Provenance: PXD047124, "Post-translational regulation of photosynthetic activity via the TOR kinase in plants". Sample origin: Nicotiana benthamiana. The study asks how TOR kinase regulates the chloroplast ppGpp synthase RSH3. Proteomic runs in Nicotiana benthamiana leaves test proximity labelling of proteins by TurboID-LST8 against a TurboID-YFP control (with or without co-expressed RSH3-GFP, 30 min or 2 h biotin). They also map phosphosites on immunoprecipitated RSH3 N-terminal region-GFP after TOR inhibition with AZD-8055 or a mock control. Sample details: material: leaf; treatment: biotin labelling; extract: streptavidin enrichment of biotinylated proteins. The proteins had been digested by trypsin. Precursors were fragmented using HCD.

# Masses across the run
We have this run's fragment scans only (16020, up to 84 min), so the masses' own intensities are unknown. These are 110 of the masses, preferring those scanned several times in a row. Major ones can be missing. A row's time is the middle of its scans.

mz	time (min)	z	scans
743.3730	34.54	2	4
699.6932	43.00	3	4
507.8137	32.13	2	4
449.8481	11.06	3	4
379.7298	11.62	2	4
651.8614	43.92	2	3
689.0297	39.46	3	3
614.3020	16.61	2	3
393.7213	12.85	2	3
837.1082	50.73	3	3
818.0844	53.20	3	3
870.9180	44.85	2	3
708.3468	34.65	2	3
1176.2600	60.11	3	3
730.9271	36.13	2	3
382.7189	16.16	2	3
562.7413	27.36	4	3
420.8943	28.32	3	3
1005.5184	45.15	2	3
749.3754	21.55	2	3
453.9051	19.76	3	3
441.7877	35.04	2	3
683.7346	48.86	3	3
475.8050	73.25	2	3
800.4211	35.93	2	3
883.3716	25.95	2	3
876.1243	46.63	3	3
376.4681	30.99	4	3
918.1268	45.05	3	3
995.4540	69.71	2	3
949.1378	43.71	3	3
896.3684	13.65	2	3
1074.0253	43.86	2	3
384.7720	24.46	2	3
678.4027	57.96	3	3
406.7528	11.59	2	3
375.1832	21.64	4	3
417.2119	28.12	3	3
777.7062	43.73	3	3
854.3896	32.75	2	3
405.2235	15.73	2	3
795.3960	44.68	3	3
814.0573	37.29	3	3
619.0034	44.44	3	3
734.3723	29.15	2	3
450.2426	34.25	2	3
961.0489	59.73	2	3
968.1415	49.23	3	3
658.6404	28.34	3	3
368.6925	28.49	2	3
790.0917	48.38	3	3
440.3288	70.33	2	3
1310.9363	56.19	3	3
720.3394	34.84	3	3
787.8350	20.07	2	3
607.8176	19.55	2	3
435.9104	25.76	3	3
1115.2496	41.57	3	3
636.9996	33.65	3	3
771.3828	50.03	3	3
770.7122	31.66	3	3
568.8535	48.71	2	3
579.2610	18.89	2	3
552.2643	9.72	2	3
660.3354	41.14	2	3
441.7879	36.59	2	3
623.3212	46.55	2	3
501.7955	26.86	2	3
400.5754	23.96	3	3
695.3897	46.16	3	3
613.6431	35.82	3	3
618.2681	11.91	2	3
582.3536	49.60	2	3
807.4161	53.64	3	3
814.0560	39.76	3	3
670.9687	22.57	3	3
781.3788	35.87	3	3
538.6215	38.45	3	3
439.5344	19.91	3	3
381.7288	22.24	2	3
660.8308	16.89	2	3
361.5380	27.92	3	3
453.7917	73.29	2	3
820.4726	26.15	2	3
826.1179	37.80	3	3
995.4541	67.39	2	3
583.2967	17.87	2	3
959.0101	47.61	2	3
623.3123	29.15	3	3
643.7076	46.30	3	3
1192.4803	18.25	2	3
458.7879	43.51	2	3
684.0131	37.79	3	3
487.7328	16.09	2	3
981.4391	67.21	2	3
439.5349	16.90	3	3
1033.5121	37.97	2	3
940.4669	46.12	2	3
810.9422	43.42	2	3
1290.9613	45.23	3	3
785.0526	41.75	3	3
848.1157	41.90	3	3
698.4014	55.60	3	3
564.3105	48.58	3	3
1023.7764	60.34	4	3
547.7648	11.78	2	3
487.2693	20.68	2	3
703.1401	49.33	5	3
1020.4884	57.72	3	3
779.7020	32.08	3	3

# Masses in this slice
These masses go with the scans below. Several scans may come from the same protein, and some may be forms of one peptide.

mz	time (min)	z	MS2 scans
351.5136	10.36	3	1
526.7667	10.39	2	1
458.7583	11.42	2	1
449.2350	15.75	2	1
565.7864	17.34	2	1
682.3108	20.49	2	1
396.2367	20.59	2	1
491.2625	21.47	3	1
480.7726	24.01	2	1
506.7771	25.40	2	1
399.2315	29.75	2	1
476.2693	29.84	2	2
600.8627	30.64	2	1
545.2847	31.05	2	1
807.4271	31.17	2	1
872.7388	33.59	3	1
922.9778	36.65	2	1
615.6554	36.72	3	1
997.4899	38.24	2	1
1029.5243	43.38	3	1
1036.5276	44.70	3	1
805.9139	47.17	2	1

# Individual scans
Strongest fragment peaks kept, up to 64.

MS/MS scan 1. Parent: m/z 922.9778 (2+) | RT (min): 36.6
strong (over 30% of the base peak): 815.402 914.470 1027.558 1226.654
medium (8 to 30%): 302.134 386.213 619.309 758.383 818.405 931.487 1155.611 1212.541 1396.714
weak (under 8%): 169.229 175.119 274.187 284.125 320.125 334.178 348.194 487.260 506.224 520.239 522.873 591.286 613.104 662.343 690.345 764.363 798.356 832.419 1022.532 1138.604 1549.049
Call: VSDFGLAQLVGPSSTPNR
Estimated probability: 99%
Lower-ranked matches: none close
From: Probable inactive receptor kinase RLK902 (LOC104243713, A0A1U7Y286, Nicotiana sylvestris)
Assigned peaks:
mz,ion
175.119,y1
284.125,b3-H2O
302.134,b3
320.125,internal DFG
386.213,y3
487.260,y4
506.224,b5
619.309,b6
690.345,b7
758.383,y7
815.402,y8
818.405,b8
914.470,y9
931.487,b9
1027.558,y10
1155.611,y11
1226.654,y12

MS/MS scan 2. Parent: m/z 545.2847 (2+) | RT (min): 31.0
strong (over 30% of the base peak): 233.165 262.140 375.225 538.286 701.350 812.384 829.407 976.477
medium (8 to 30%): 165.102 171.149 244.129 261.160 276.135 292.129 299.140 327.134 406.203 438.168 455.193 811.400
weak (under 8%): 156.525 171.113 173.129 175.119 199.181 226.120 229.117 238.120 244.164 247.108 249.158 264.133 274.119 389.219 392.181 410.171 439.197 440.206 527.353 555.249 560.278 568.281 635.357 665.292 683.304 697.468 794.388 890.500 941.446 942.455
Call: LFQYYLDK
Estimated probability: 99%
Lower-ranked matches: none close
From: Protein RER1 (LOC104217868, A0A1U7VX20, Nicotiana sylvestris)
Assigned peaks:
mz,ion
229.117,internal LD
233.165,a2
244.129,y2-H2O
261.160,b2
262.140,y2
264.133,internal QY-CO
276.135,internal FQ
292.129,internal QY
299.140,internal YY-CO
327.134,internal YY
375.225,y3
389.219,b3
392.181,internal YLD
406.203,y6-H2O^2+
439.197,internal FQY
455.193,internal QYY
538.286,y4
555.249,internal YYLD
701.350,y5
811.400,b6-NH3
812.384,y6-NH3
829.407,y6
976.477,y7

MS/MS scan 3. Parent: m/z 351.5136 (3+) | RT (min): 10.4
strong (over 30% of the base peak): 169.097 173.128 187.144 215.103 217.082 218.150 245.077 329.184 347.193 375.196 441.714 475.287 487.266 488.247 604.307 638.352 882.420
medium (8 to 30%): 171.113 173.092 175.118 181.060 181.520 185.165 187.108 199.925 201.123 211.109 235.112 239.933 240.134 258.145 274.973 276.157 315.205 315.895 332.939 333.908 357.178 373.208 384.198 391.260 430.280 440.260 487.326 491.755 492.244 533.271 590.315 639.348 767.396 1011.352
Call: AVDEYKEAK
Estimated probability: 99%
Lower-ranked matches: none close
From: 5-methyltetrahydropteroyltriglutamate--homocysteine S-methyltransferase (LOC104249971, A0A1U7YNZ6, Nicotiana sylvestris)
Assigned peaks:
mz,ion
171.113,b2
201.123,y2-NH3
218.150,y2
258.145,a3
329.184,y3-H2O
347.193,y3
375.196,y6-H2O^2+
384.198,y6^2+
441.714,y7^2+
475.287,y4
492.244,internal YKEA
638.352,y5
767.396,y6
882.420,y7

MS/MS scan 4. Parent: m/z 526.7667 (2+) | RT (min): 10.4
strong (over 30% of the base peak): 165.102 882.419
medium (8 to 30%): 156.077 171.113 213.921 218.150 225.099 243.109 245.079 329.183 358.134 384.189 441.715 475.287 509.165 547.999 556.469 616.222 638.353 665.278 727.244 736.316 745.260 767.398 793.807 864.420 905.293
Same neutral mass as scan 3, in a different charge state and at about the same time. Shared peaks include scan 3's b2, y2, y4, y5, y6, y7 and y7^2+.
Call: AVDEYKEAK
Estimated probability: 99%
Lower-ranked matches: none close
From: 5-methyltetrahydropteroyltriglutamate--homocysteine S-methyltransferase (LOC104249971, A0A1U7YNZ6, Nicotiana sylvestris)
Assigned peaks:
mz,ion
171.113,b2
218.150,y2
245.079,internal DE
329.183,y3-H2O
441.715,y7^2+
475.287,y4
638.353,y5
767.398,y6
864.420,y7-H2O
882.419,y7
Likely interfering peptide: FC[Carbamidomethyl]EEEDSH (2+, m/z 526.68): y1 156.077, y2 243.109, y3 358.134, y5 616.222, y6 745.260, y7 905.293

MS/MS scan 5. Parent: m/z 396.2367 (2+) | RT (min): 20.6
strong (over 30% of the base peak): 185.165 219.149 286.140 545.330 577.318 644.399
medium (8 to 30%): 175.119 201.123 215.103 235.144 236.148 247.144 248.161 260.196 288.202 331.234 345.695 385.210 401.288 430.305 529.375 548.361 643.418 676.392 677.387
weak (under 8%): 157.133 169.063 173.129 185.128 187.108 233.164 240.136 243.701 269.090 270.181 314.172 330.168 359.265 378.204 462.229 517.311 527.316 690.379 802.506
Call: FVDVAIK
Estimated probability: 99%
Lower-ranked matches: none close
From: non-specific serine/threonine protein kinase (RLK1, A0A1P8SF01, Nicotiana benthamiana)
Assigned peaks:
mz,ion
157.133,internal AI-CO
185.128,internal AI
187.108,internal VD-CO
215.103,internal VD
219.149,a2
247.144,b2
260.196,y2
286.140,internal DVA
314.172,internal VDV
331.234,y3
385.210,internal VDVA
430.305,y4
527.316,y5-H2O
545.330,y5
644.399,y6

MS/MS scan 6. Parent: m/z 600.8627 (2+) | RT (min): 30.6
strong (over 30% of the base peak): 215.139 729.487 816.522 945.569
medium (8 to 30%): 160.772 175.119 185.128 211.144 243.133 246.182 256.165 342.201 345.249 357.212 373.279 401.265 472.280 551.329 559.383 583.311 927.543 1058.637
Call: AALESGITLVVK
Estimated probability: 99%
Lower-ranked matches: none close
From: Probable inactive receptor kinase RLK902 (LOC104243713, A0A1U7Y286, Nicotiana sylvestris)
Assigned peaks:
mz,ion
185.128,internal AL
215.139,internal IT
243.133,internal LE
246.182,y2
256.165,b3
345.249,y3
559.383,y5
729.487,y7
816.522,y8
927.543,y9-H2O
945.569,y9
1058.637,y10

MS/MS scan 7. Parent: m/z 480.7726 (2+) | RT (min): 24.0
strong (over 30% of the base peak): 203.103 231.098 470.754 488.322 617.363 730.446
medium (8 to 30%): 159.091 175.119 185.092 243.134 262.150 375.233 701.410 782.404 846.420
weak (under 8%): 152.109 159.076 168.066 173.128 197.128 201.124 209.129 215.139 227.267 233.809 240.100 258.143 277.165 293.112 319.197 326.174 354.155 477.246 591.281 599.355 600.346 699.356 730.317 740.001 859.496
Call: TEIELLSR
Estimated probability: 70%
Lower-ranked matches: TEIEILSR, 30%
I/L variants: identical fragment masses.
From: non-specific serine/threonine protein kinase (RLK1, A0A1P8SF01, Nicotiana benthamiana)
Assigned peaks (top candidate):
mz,ion
173.128,internal LS-CO
175.119,y1
201.124,internal LS
203.103,a2
215.139,internal EI-CO
231.098,b2
243.134,internal EI
262.150,y2
326.174,b3-H2O
375.233,y3
488.322,y4
599.355,y5-H2O
617.363,y5
730.446,y6
859.496,y7

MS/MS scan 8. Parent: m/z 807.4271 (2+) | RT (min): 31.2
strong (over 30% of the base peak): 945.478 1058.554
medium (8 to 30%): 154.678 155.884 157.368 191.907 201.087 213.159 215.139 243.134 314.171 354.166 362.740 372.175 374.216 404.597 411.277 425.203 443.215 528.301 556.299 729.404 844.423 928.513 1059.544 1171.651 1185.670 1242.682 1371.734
Call: ELEALITDNQIQAR
Estimated probability: 99%
Lower-ranked matches: none close
From: COP9 signalosome complex subunit 1 (LOC104231192, A0A1U7WYQ4, Nicotiana sylvestris)
Assigned peaks:
mz,ion
201.087,internal EA
215.139,a2
243.134,b2
314.171,internal LEA
354.166,b3-H2O
372.175,b3
374.216,y3
425.203,b4-H2O
443.215,b4
528.301,a5
556.299,b5
729.404,y6
844.423,y7
945.478,y8
1058.554,y9
1171.651,y10
1242.682,y11
1371.734,y12

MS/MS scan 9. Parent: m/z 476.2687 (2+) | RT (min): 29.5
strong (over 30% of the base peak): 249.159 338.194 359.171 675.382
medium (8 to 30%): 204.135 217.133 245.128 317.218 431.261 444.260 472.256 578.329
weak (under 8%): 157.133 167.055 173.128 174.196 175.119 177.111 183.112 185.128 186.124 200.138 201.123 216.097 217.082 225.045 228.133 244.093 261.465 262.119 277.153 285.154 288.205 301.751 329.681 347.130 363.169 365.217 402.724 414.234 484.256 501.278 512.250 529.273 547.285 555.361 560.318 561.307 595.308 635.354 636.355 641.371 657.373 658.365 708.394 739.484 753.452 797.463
Call: YIPFNLGK
Estimated probability: 99%
Lower-ranked matches: none close
From: Protein RER1 (LOC104217868, A0A1U7VX20, Nicotiana sylvestris)
Assigned peaks:
mz,ion
186.124,y2-H2O
200.138,internal NL-CO
204.135,y2
217.133,internal PF-CO
228.133,internal NL
245.128,internal PF
249.159,a2
262.119,internal FN
277.153,b2
285.154,internal NLG
317.218,y3
329.681,y6-NH3^2+
338.194,y6^2+
359.171,internal PFN
414.234,y4-NH3
431.261,y4
472.256,internal IPFN
529.273,internal PFNLG
561.307,y5-NH3
578.329,y5
675.382,y6

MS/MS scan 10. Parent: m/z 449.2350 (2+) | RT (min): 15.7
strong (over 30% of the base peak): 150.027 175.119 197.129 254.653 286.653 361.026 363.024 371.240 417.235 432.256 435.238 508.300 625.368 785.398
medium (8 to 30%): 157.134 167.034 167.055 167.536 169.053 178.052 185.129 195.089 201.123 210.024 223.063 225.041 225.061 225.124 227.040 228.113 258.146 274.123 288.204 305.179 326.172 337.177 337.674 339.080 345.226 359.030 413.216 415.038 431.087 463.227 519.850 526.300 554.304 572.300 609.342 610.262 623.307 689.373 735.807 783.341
Call: [Gln->pyro-Glu]-QITHM[Oxidation]IR
Estimated probability: 99%
Lower-ranked matches: none close
From: a variant or close relative of Protein RER1 (LOC104217868, A0A1U7VX20, Nicotiana sylvestris)
Assigned peaks:
mz,ion
175.119,y1
197.129,a2
225.124,b2
254.653,y4-CH4SO^2+
286.653,y4^2+
288.204,y2
305.179,y5-CH4SO^2+
326.172,b3
337.177,y5^2+
371.240,y3-CH4SO
417.235,precursor-CH4SO^2+
435.238,y3
463.227,b4
508.300,y4-CH4SO
572.300,y4
610.262,b5
Likely interfering peptide: LC[Carbamidomethyl]VLHEK (2+, m/z 449.74): b2 274.123, y3 413.216, y4 526.300, y5 625.368, y6 785.398

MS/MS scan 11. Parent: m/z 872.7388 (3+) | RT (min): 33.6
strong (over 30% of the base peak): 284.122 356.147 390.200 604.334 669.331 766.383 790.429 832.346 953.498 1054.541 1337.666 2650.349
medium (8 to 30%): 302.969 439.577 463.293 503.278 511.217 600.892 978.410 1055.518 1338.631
Call: ISM[Oxidation]PEEEYLNGPGETYSVTLNEK
Estimated probability: 90%
Lower-ranked matches: none close
From: Plastocyanin (D2DMF5, Nicotiana benthamiana)
Assigned peaks:
mz,ion
356.147,internal PEE
390.200,y3
503.278,y4
604.334,y5
669.331,y12^2+
790.429,y7
832.346,b7
953.498,y8
1054.541,y9
1337.666,y12

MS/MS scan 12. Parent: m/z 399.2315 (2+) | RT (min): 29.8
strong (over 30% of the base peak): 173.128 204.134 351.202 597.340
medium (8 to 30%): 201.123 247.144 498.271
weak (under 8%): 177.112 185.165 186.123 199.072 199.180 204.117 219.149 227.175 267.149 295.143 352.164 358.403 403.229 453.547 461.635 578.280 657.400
Call: SLVFFGK
Estimated probability: 99%
Lower-ranked matches: none close
From: Probable inactive receptor kinase RLK902 (LOC104243713, A0A1U7Y286, Nicotiana sylvestris)
Assigned peaks:
mz,ion
173.128,a2
186.123,y2-H2O
201.123,b2
204.134,y2
219.149,internal VF-CO
247.144,internal VF
267.149,internal FF-CO
295.143,internal FF
351.202,y3
352.164,internal FFG
498.271,y4
597.340,y5

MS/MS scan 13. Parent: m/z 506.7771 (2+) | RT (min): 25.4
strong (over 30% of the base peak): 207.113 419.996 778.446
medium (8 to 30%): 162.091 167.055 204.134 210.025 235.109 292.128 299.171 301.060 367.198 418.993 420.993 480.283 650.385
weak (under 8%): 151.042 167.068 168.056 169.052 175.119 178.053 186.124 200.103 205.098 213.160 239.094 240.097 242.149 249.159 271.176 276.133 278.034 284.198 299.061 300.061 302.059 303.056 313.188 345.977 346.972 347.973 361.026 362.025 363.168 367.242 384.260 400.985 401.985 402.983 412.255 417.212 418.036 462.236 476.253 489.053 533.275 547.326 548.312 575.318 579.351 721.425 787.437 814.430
Call: SFGAAVIYGK
Estimated probability: 99%
Lower-ranked matches: none close
From: Aquaporin PIP2 1 (LOC107785545, A0A0A8WJH5, Nicotiana tabacum)
Assigned peaks:
mz,ion
186.124,y2-H2O
200.103,internal GAA
204.134,y2
205.098,internal FG
207.113,a2
213.160,internal VI
235.109,b2
242.149,internal AAV
276.133,internal FGA
284.198,internal AVI
292.128,b3
299.171,internal GAAV
363.168,b4
367.198,y3
480.283,y4
533.275,b6
579.351,y5
650.385,y6
721.425,y7
778.446,y8

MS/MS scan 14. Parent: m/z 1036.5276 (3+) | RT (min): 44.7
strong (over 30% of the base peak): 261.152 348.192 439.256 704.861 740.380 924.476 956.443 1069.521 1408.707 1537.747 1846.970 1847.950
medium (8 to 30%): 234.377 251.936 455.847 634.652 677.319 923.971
Call: YAIIC[Carbamidomethyl]QENGLVPIVEPEILTDGNH[Carbamidomethyl]DIK
Estimated probability: 30%
Lower-ranked matches: something unlisted, 70%
From: Fructose-bisphosphate aldolase (LOC107784214, A0A1S3Z8U8, Nicotiana tabacum), if the peptide is right
Assigned peaks:
mz,ion
348.192,b3
439.256,internal PIVE
704.861,y12^2+
740.380,y6
923.971,y16^2+
924.476,y16^2+ M+1
956.443,y8
1069.521,y9
1408.707,y12
1537.747,y13
1846.970,y16

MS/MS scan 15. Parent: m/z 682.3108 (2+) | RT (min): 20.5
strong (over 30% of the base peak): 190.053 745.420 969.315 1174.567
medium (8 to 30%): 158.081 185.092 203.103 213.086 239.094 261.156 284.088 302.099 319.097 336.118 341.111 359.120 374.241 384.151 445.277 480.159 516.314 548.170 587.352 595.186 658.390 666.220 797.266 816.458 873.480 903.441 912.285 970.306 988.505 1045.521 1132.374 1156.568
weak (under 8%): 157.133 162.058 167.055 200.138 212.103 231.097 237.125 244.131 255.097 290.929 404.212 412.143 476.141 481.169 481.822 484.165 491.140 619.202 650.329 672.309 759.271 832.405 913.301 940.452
Call: [Acetyl]-M[Oxidation]EGDGASAAAALNK
Estimated probability: 99%
Lower-ranked matches: none close
From: Protein RER1 (LOC104217868, A0A1U7VX20, Nicotiana sylvestris)
Assigned peaks:
mz,ion
162.058,a1
190.053,b1
244.131,y2-NH3
255.097,b2-CH4SO
261.156,y2
284.088,internal EGD-H2O
302.099,internal EGD
319.097,b2
359.120,internal EGDG
374.241,y3
445.277,y4
484.165,b5-CH4SO
491.140,b4
516.314,y5
548.170,b5
587.352,y6
619.202,b6
658.390,y7
745.420,y8
816.458,y9
873.480,y10
988.505,y11
1045.521,y12
1156.568,y13-H2O
1174.567,y13

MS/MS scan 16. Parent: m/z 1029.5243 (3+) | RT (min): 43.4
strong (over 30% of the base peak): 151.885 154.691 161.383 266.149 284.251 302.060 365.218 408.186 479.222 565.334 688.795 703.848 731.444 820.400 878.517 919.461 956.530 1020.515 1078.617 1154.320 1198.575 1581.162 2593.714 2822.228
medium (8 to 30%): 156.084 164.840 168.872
Call: TVPPAVPGIVFLSGGQSEEEATVNLNAM[Oxidation]NK via the M+1 peak
Estimated probability: 60%
Lower-ranked matches: something unlisted, 40%
From: Fructose-bisphosphate aldolase (LOC104245697, A0A1U7YCG5, Nicotiana sylvestris), if the peptide is right
Assigned peaks:
mz,ion
266.149,internal PPA
365.218,internal VPPA
408.186,y3
479.222,y4
565.334,b6
820.400,y7
919.461,y8
1020.515,y9
1078.617,b11

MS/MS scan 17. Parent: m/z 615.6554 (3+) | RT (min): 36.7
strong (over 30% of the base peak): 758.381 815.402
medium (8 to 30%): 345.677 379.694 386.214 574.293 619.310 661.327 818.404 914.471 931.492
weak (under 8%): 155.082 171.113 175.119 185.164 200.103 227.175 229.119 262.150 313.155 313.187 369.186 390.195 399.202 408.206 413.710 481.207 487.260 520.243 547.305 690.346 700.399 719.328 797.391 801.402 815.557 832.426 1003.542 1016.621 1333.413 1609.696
The same neutral mass as scan 1, at another charge and at about the same time. The peaks in common include that scan's b8, b9, y1, y3, y4, y7, y8 and y9.
Call: VSDFGLAQLVGPSSTPNR
Estimated probability: 99%
Lower-ranked matches: none close
From: Probable inactive receptor kinase RLK902 (LOC104243713, A0A1U7Y286, Nicotiana sylvestris)
Assigned peaks:
mz,ion
155.082,internal GP
171.113,internal GL
175.119,y1
200.103,internal AQ
313.187,internal LAQ
369.186,y3-NH3
379.694,y7^2+
386.214,y3
399.202,y8-H2O^2+
408.206,y8^2+
487.260,y4
574.293,y5
619.310,b6
661.327,y6
690.346,b7
758.381,y7
797.391,y8-H2O
815.402,y8
818.404,b8
914.471,y9
931.492,b9

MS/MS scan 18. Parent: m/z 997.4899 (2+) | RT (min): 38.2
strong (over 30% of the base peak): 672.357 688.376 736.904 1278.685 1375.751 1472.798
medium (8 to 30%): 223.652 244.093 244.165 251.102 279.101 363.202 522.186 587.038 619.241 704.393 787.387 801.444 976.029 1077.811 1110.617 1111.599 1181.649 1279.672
Call: DYQDPPPAPLIDPEELGK
Estimated probability: 90%
Lower-ranked matches: none close
From: Aquaporin PIP2 1 (LOC107785545, A0A0A8WJH5, Nicotiana tabacum)
Assigned peaks:
mz,ion
244.093,internal QD
251.102,a2
279.101,b2
363.202,internal PPPA
522.186,b4
619.241,b5
672.357,y6
688.376,y13^2+
736.904,y14^2+
787.387,y7
1110.617,y10
1181.649,y11
1278.685,y12
1375.751,y13
1472.798,y14

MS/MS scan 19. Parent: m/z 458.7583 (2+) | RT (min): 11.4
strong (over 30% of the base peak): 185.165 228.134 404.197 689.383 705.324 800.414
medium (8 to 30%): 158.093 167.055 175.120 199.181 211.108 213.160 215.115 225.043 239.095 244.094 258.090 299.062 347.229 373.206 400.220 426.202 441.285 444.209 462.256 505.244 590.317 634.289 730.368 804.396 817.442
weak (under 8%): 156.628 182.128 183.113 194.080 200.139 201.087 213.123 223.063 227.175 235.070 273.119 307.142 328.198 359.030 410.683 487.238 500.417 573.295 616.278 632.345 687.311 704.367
Call: VQVQDTVK
Estimated probability: 99%
Lower-ranked matches: none close
From: Uncharacterized protein LOC104225093 (LOC104225093, A0A1U7WD41, Nicotiana sylvestris)
Assigned peaks:
mz,ion
200.139,a2
211.108,b2-NH3
228.134,b2
347.229,y3
400.220,y7-H2O^2+
444.209,internal VQDT
462.256,y4
590.317,y5
689.383,y6
800.414,y7-NH3
817.442,y7

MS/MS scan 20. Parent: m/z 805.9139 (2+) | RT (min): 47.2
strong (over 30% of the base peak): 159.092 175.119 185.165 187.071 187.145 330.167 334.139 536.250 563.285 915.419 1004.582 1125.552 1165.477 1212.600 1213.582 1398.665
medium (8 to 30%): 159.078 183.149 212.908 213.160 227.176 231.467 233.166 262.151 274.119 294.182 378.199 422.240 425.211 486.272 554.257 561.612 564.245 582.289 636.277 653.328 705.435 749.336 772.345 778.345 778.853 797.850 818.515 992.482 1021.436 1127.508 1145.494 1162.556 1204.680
Call: not identified

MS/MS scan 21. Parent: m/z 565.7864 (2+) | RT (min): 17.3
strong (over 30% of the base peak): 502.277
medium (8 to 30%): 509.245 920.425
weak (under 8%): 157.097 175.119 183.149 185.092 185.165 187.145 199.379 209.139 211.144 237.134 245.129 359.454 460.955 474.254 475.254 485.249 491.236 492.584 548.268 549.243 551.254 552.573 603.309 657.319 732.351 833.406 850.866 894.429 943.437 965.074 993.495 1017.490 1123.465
Call: IPSTEEIADR
Estimated probability: 99%
Lower-ranked matches: none close
From: 5-methyltetrahydropteroyltriglutamate--homocysteine S-methyltransferase (LOC104249971, A0A1U7YNZ6, Nicotiana sylvestris)
Assigned peaks:
mz,ion
175.119,y1
183.149,a2
211.144,b2
509.245,y9^2+
603.309,y5
732.351,y6
833.406,y7
920.425,y8
1017.490,y9

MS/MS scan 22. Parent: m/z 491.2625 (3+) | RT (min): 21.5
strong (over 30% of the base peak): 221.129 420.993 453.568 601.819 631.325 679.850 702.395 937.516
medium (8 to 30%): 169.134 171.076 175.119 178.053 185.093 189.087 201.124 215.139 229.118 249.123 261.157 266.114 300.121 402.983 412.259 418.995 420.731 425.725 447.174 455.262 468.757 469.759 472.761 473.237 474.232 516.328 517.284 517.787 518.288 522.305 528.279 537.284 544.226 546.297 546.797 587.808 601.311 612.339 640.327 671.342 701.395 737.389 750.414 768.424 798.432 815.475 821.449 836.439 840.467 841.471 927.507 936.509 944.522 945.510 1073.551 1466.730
Against scan 21, the neutral mass is about 341.21 Da heavier. Shifted by that mass, divided by the ion's charge: that scan's y1 to 516.328 (y4 here), y5 to 944.522 (y8 here), y6 to 1073.551 (y9 here), y9^2+ to 679.850 (y12^2+ here).
Call: IPSTEEIADRVNK
Estimated probability: 99%
Lower-ranked matches: none close
From: 5-methyltetrahydropteroyltriglutamate--homocysteine S-methyltransferase (LOC104249971, A0A1U7YNZ6, Nicotiana sylvestris)
Assigned peaks:
mz,ion
261.157,y2
447.174,internal STEE
453.568,y12^3+
472.761,y8^2+
516.328,y4
528.279,y9-H2O^2+
537.284,y9^2+
544.226,internal PSTEE
587.808,y10^2+
631.325,y11^2+
671.342,y12-NH3^2+
679.850,y12^2+
702.395,y6
815.475,y7
927.507,y8-NH3
944.522,y8
1073.551,y9

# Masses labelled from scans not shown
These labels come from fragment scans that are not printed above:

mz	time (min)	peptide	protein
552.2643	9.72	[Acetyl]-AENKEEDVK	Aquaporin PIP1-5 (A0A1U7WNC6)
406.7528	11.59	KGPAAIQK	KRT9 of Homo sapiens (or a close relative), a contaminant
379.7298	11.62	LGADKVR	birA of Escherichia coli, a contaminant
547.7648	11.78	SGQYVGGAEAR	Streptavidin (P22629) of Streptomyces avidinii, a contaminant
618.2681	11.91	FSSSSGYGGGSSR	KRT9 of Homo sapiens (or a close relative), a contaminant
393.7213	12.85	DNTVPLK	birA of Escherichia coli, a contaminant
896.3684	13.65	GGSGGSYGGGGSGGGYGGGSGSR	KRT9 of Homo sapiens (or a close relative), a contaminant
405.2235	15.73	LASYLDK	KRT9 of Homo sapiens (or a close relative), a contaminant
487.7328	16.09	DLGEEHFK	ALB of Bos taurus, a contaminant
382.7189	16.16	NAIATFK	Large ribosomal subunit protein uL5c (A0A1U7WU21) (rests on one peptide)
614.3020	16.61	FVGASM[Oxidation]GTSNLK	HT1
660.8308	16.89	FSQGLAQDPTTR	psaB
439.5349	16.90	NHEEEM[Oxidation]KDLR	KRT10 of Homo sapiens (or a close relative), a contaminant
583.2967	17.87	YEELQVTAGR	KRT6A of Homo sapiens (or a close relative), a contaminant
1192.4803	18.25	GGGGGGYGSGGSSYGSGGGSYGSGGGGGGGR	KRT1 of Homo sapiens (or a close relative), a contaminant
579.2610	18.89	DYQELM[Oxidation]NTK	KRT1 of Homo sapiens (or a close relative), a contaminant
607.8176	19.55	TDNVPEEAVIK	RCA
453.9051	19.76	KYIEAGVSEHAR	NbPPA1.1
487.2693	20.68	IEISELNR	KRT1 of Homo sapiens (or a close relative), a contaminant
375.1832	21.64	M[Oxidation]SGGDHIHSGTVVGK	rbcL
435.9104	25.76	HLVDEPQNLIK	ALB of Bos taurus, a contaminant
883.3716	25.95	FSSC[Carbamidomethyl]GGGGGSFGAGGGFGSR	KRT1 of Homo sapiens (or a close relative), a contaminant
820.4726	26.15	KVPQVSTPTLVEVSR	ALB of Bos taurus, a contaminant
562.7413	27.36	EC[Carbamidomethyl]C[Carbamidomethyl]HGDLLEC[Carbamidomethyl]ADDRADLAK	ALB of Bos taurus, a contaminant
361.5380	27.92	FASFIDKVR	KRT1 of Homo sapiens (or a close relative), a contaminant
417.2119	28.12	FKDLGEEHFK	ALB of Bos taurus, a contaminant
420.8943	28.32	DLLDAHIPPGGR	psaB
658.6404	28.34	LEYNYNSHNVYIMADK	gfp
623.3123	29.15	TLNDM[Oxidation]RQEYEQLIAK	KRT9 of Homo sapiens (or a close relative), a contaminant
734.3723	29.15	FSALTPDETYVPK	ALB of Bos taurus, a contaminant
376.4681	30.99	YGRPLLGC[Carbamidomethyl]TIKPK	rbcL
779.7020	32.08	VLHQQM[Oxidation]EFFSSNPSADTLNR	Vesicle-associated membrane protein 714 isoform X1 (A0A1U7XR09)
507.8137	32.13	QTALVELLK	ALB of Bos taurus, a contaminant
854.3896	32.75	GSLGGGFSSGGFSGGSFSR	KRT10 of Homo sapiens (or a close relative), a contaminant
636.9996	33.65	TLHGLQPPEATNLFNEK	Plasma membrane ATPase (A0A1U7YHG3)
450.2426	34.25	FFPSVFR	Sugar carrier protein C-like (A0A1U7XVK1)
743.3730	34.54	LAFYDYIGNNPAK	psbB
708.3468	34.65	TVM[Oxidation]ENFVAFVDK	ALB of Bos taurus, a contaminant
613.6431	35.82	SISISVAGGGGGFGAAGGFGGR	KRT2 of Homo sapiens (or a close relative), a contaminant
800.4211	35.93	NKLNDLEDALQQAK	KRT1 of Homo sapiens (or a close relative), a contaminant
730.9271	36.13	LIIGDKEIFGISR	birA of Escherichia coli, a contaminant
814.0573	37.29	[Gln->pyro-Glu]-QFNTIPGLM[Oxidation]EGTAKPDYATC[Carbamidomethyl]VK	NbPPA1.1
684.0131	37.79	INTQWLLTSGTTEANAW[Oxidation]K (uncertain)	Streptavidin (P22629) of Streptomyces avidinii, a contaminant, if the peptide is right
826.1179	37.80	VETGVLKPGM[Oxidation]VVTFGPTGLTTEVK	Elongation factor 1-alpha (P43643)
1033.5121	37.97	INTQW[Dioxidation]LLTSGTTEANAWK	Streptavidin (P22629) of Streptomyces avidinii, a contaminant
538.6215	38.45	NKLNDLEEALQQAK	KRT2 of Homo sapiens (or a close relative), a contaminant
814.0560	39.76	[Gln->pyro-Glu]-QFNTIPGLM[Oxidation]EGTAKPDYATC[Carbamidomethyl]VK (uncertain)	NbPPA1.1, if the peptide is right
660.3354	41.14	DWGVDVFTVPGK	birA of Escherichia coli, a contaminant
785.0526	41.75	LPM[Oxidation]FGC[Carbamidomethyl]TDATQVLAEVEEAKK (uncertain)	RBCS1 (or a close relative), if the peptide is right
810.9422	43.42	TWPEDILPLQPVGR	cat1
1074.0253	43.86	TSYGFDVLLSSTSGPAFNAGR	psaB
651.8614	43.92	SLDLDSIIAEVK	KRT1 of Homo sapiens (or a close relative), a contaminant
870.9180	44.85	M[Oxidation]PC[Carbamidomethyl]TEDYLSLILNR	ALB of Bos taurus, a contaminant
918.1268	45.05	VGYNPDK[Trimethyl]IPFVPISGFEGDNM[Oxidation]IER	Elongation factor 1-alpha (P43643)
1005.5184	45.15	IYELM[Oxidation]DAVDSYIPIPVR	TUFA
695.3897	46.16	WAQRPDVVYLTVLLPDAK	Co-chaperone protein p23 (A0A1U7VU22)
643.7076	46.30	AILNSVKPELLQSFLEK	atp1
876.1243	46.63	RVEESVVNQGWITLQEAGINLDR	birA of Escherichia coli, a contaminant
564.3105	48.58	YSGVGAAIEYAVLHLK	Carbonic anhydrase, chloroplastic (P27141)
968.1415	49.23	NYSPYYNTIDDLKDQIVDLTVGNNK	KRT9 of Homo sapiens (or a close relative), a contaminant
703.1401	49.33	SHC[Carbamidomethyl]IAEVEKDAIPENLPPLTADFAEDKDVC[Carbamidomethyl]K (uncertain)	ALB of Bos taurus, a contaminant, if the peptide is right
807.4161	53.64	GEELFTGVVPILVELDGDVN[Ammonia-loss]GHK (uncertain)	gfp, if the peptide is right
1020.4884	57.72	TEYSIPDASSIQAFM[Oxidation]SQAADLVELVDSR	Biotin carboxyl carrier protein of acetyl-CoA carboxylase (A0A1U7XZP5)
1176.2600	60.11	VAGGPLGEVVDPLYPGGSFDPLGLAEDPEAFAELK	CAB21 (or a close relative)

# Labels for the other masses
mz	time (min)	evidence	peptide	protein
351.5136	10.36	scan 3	AVDEYKEAK	5-methyltetrahydropteroyltriglutamate--homocysteine S-methyltransferase (A0A1U7YNZ6)
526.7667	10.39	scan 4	AVDEYKEAK	5-methyltetrahydropteroyltriglutamate--homocysteine S-methyltransferase (A0A1U7YNZ6)
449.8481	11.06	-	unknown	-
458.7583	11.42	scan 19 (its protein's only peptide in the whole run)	VQVQDTVK	Uncharacterized protein LOC104225093 (A0A1U7WD41) (rests on one peptide)
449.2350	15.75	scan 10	[Gln->pyro-Glu]-QITHM[Oxidation]IR	a variant or close relative of Protein RER1 (A0A1U7VX20)
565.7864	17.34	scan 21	IPSTEEIADR	5-methyltetrahydropteroyltriglutamate--homocysteine S-methyltransferase (A0A1U7YNZ6)
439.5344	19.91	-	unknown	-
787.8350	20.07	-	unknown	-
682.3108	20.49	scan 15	[Acetyl]-M[Oxidation]EGDGASAAAALNK	Protein RER1 (A0A1U7VX20)
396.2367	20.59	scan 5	FVDVAIK	RLK1
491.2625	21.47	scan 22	IPSTEEIADRVNK	5-methyltetrahydropteroyltriglutamate--homocysteine S-methyltransferase (A0A1U7YNZ6)
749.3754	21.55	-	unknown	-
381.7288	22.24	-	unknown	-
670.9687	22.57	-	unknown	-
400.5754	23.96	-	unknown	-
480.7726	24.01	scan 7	TEIELLSR (I or L uncertain)	RLK1
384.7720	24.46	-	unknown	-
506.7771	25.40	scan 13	SFGAAVIYGK	Aquaporin PIP2 1 (A0A0A8WJH5)
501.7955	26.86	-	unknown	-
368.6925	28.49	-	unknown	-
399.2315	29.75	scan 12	SLVFFGK	Probable inactive receptor kinase RLK902 (A0A1U7Y286)
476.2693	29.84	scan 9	YIPFNLGK	Protein RER1 (A0A1U7VX20)
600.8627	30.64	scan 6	AALESGITLVVK	Probable inactive receptor kinase RLK902 (A0A1U7Y286)
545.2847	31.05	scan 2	LFQYYLDK	Protein RER1 (A0A1U7VX20)
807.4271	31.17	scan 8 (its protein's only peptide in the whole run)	ELEALITDNQIQAR	COP9 signalosome complex subunit 1 (A0A1U7WYQ4) (rests on one peptide)
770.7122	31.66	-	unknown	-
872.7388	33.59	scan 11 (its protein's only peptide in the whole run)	ISM[Oxidation]PEEEYLNGPGETYSVTLNEK	Plastocyanin (D2DMF5) (rests on one peptide)
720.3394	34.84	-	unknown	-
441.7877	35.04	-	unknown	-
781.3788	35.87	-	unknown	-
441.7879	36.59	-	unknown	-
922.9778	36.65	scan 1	VSDFGLAQLVGPSSTPNR	Probable inactive receptor kinase RLK902 (A0A1U7Y286)
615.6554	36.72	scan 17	VSDFGLAQLVGPSSTPNR	Probable inactive receptor kinase RLK902 (A0A1U7Y286)
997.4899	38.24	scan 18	DYQDPPPAPLIDPEELGK	Aquaporin PIP2 1 (A0A0A8WJH5)
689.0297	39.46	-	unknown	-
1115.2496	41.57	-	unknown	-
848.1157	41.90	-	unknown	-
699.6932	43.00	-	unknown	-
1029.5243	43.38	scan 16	TVPPAVPGIVFLSGGQSEEEATVNLNAM[Oxidation]NK via the M+1 peak (uncertain)	Fructose-bisphosphate aldolase (A0A1U7YCG5), if the peptide is right
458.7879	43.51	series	likely a PEG-type polymer or detergent, in a series with steps of C2H4O	-
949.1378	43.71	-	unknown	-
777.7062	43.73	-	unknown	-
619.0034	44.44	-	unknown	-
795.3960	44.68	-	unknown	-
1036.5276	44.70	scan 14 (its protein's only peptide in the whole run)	YAIIC[Carbamidomethyl]QENGLVPIVEPEILTDGNH[Carbamidomethyl]DIK (only a guess)	Fructose-bisphosphate aldolase (A0A1S3Z8U8), if the peptide is right (rests on one peptide)
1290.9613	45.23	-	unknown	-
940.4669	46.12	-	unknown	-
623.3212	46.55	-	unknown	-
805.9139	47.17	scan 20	unknown	-
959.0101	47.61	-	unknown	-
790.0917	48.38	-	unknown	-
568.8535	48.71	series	likely a PEG-type polymer or detergent, in a series with steps of C2H4O	-
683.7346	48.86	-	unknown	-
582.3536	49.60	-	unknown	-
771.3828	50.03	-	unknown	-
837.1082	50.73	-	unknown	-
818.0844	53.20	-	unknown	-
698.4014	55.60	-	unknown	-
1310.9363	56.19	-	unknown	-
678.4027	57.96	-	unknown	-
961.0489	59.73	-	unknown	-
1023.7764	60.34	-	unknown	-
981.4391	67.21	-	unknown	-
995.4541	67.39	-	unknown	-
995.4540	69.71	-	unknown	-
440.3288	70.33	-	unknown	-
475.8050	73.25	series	likely a PEG-type polymer or detergent, in a series with steps of C2H4O	-
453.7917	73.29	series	likely a PEG-type polymer or detergent, in a series with steps of C2H4O	-

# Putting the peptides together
- Scans 1, 6, 12 and 17: 3 peptides of Probable inactive receptor kinase RLK902 (LOC104243713, A0A1U7Y286, Nicotiana sylvestris). These scans cover residues 337-343, 372-383 and 496-513 of its 645 residues.
- Scans 2, 9, 10 and 15: 4 peptides of Protein RER1 (LOC104217868, A0A1U7VX20, Nicotiana sylvestris) or of its close relatives.
- Scans 3, 4, 21 and 22: 3 peptides of 5-methyltetrahydropteroyltriglutamate--homocysteine S-methyltransferase (LOC104249971, A0A1U7YNZ6, Nicotiana sylvestris). These scans cover residues 137-145 and 705-717 of its 765 residues.
- Scans 5 and 7: 2 peptides of non-specific serine/threonine protein kinase (RLK1, A0A1P8SF01, Nicotiana benthamiana). These scans cover residues 670-677 and 871-877 of its 948 residues.
- Scans 13 and 18: 2 peptides of Aquaporin PIP2 1 (LOC107785545, A0A0A8WJH5, Nicotiana tabacum). These scans cover residues 23-40 and 238-247 of its 291 residues.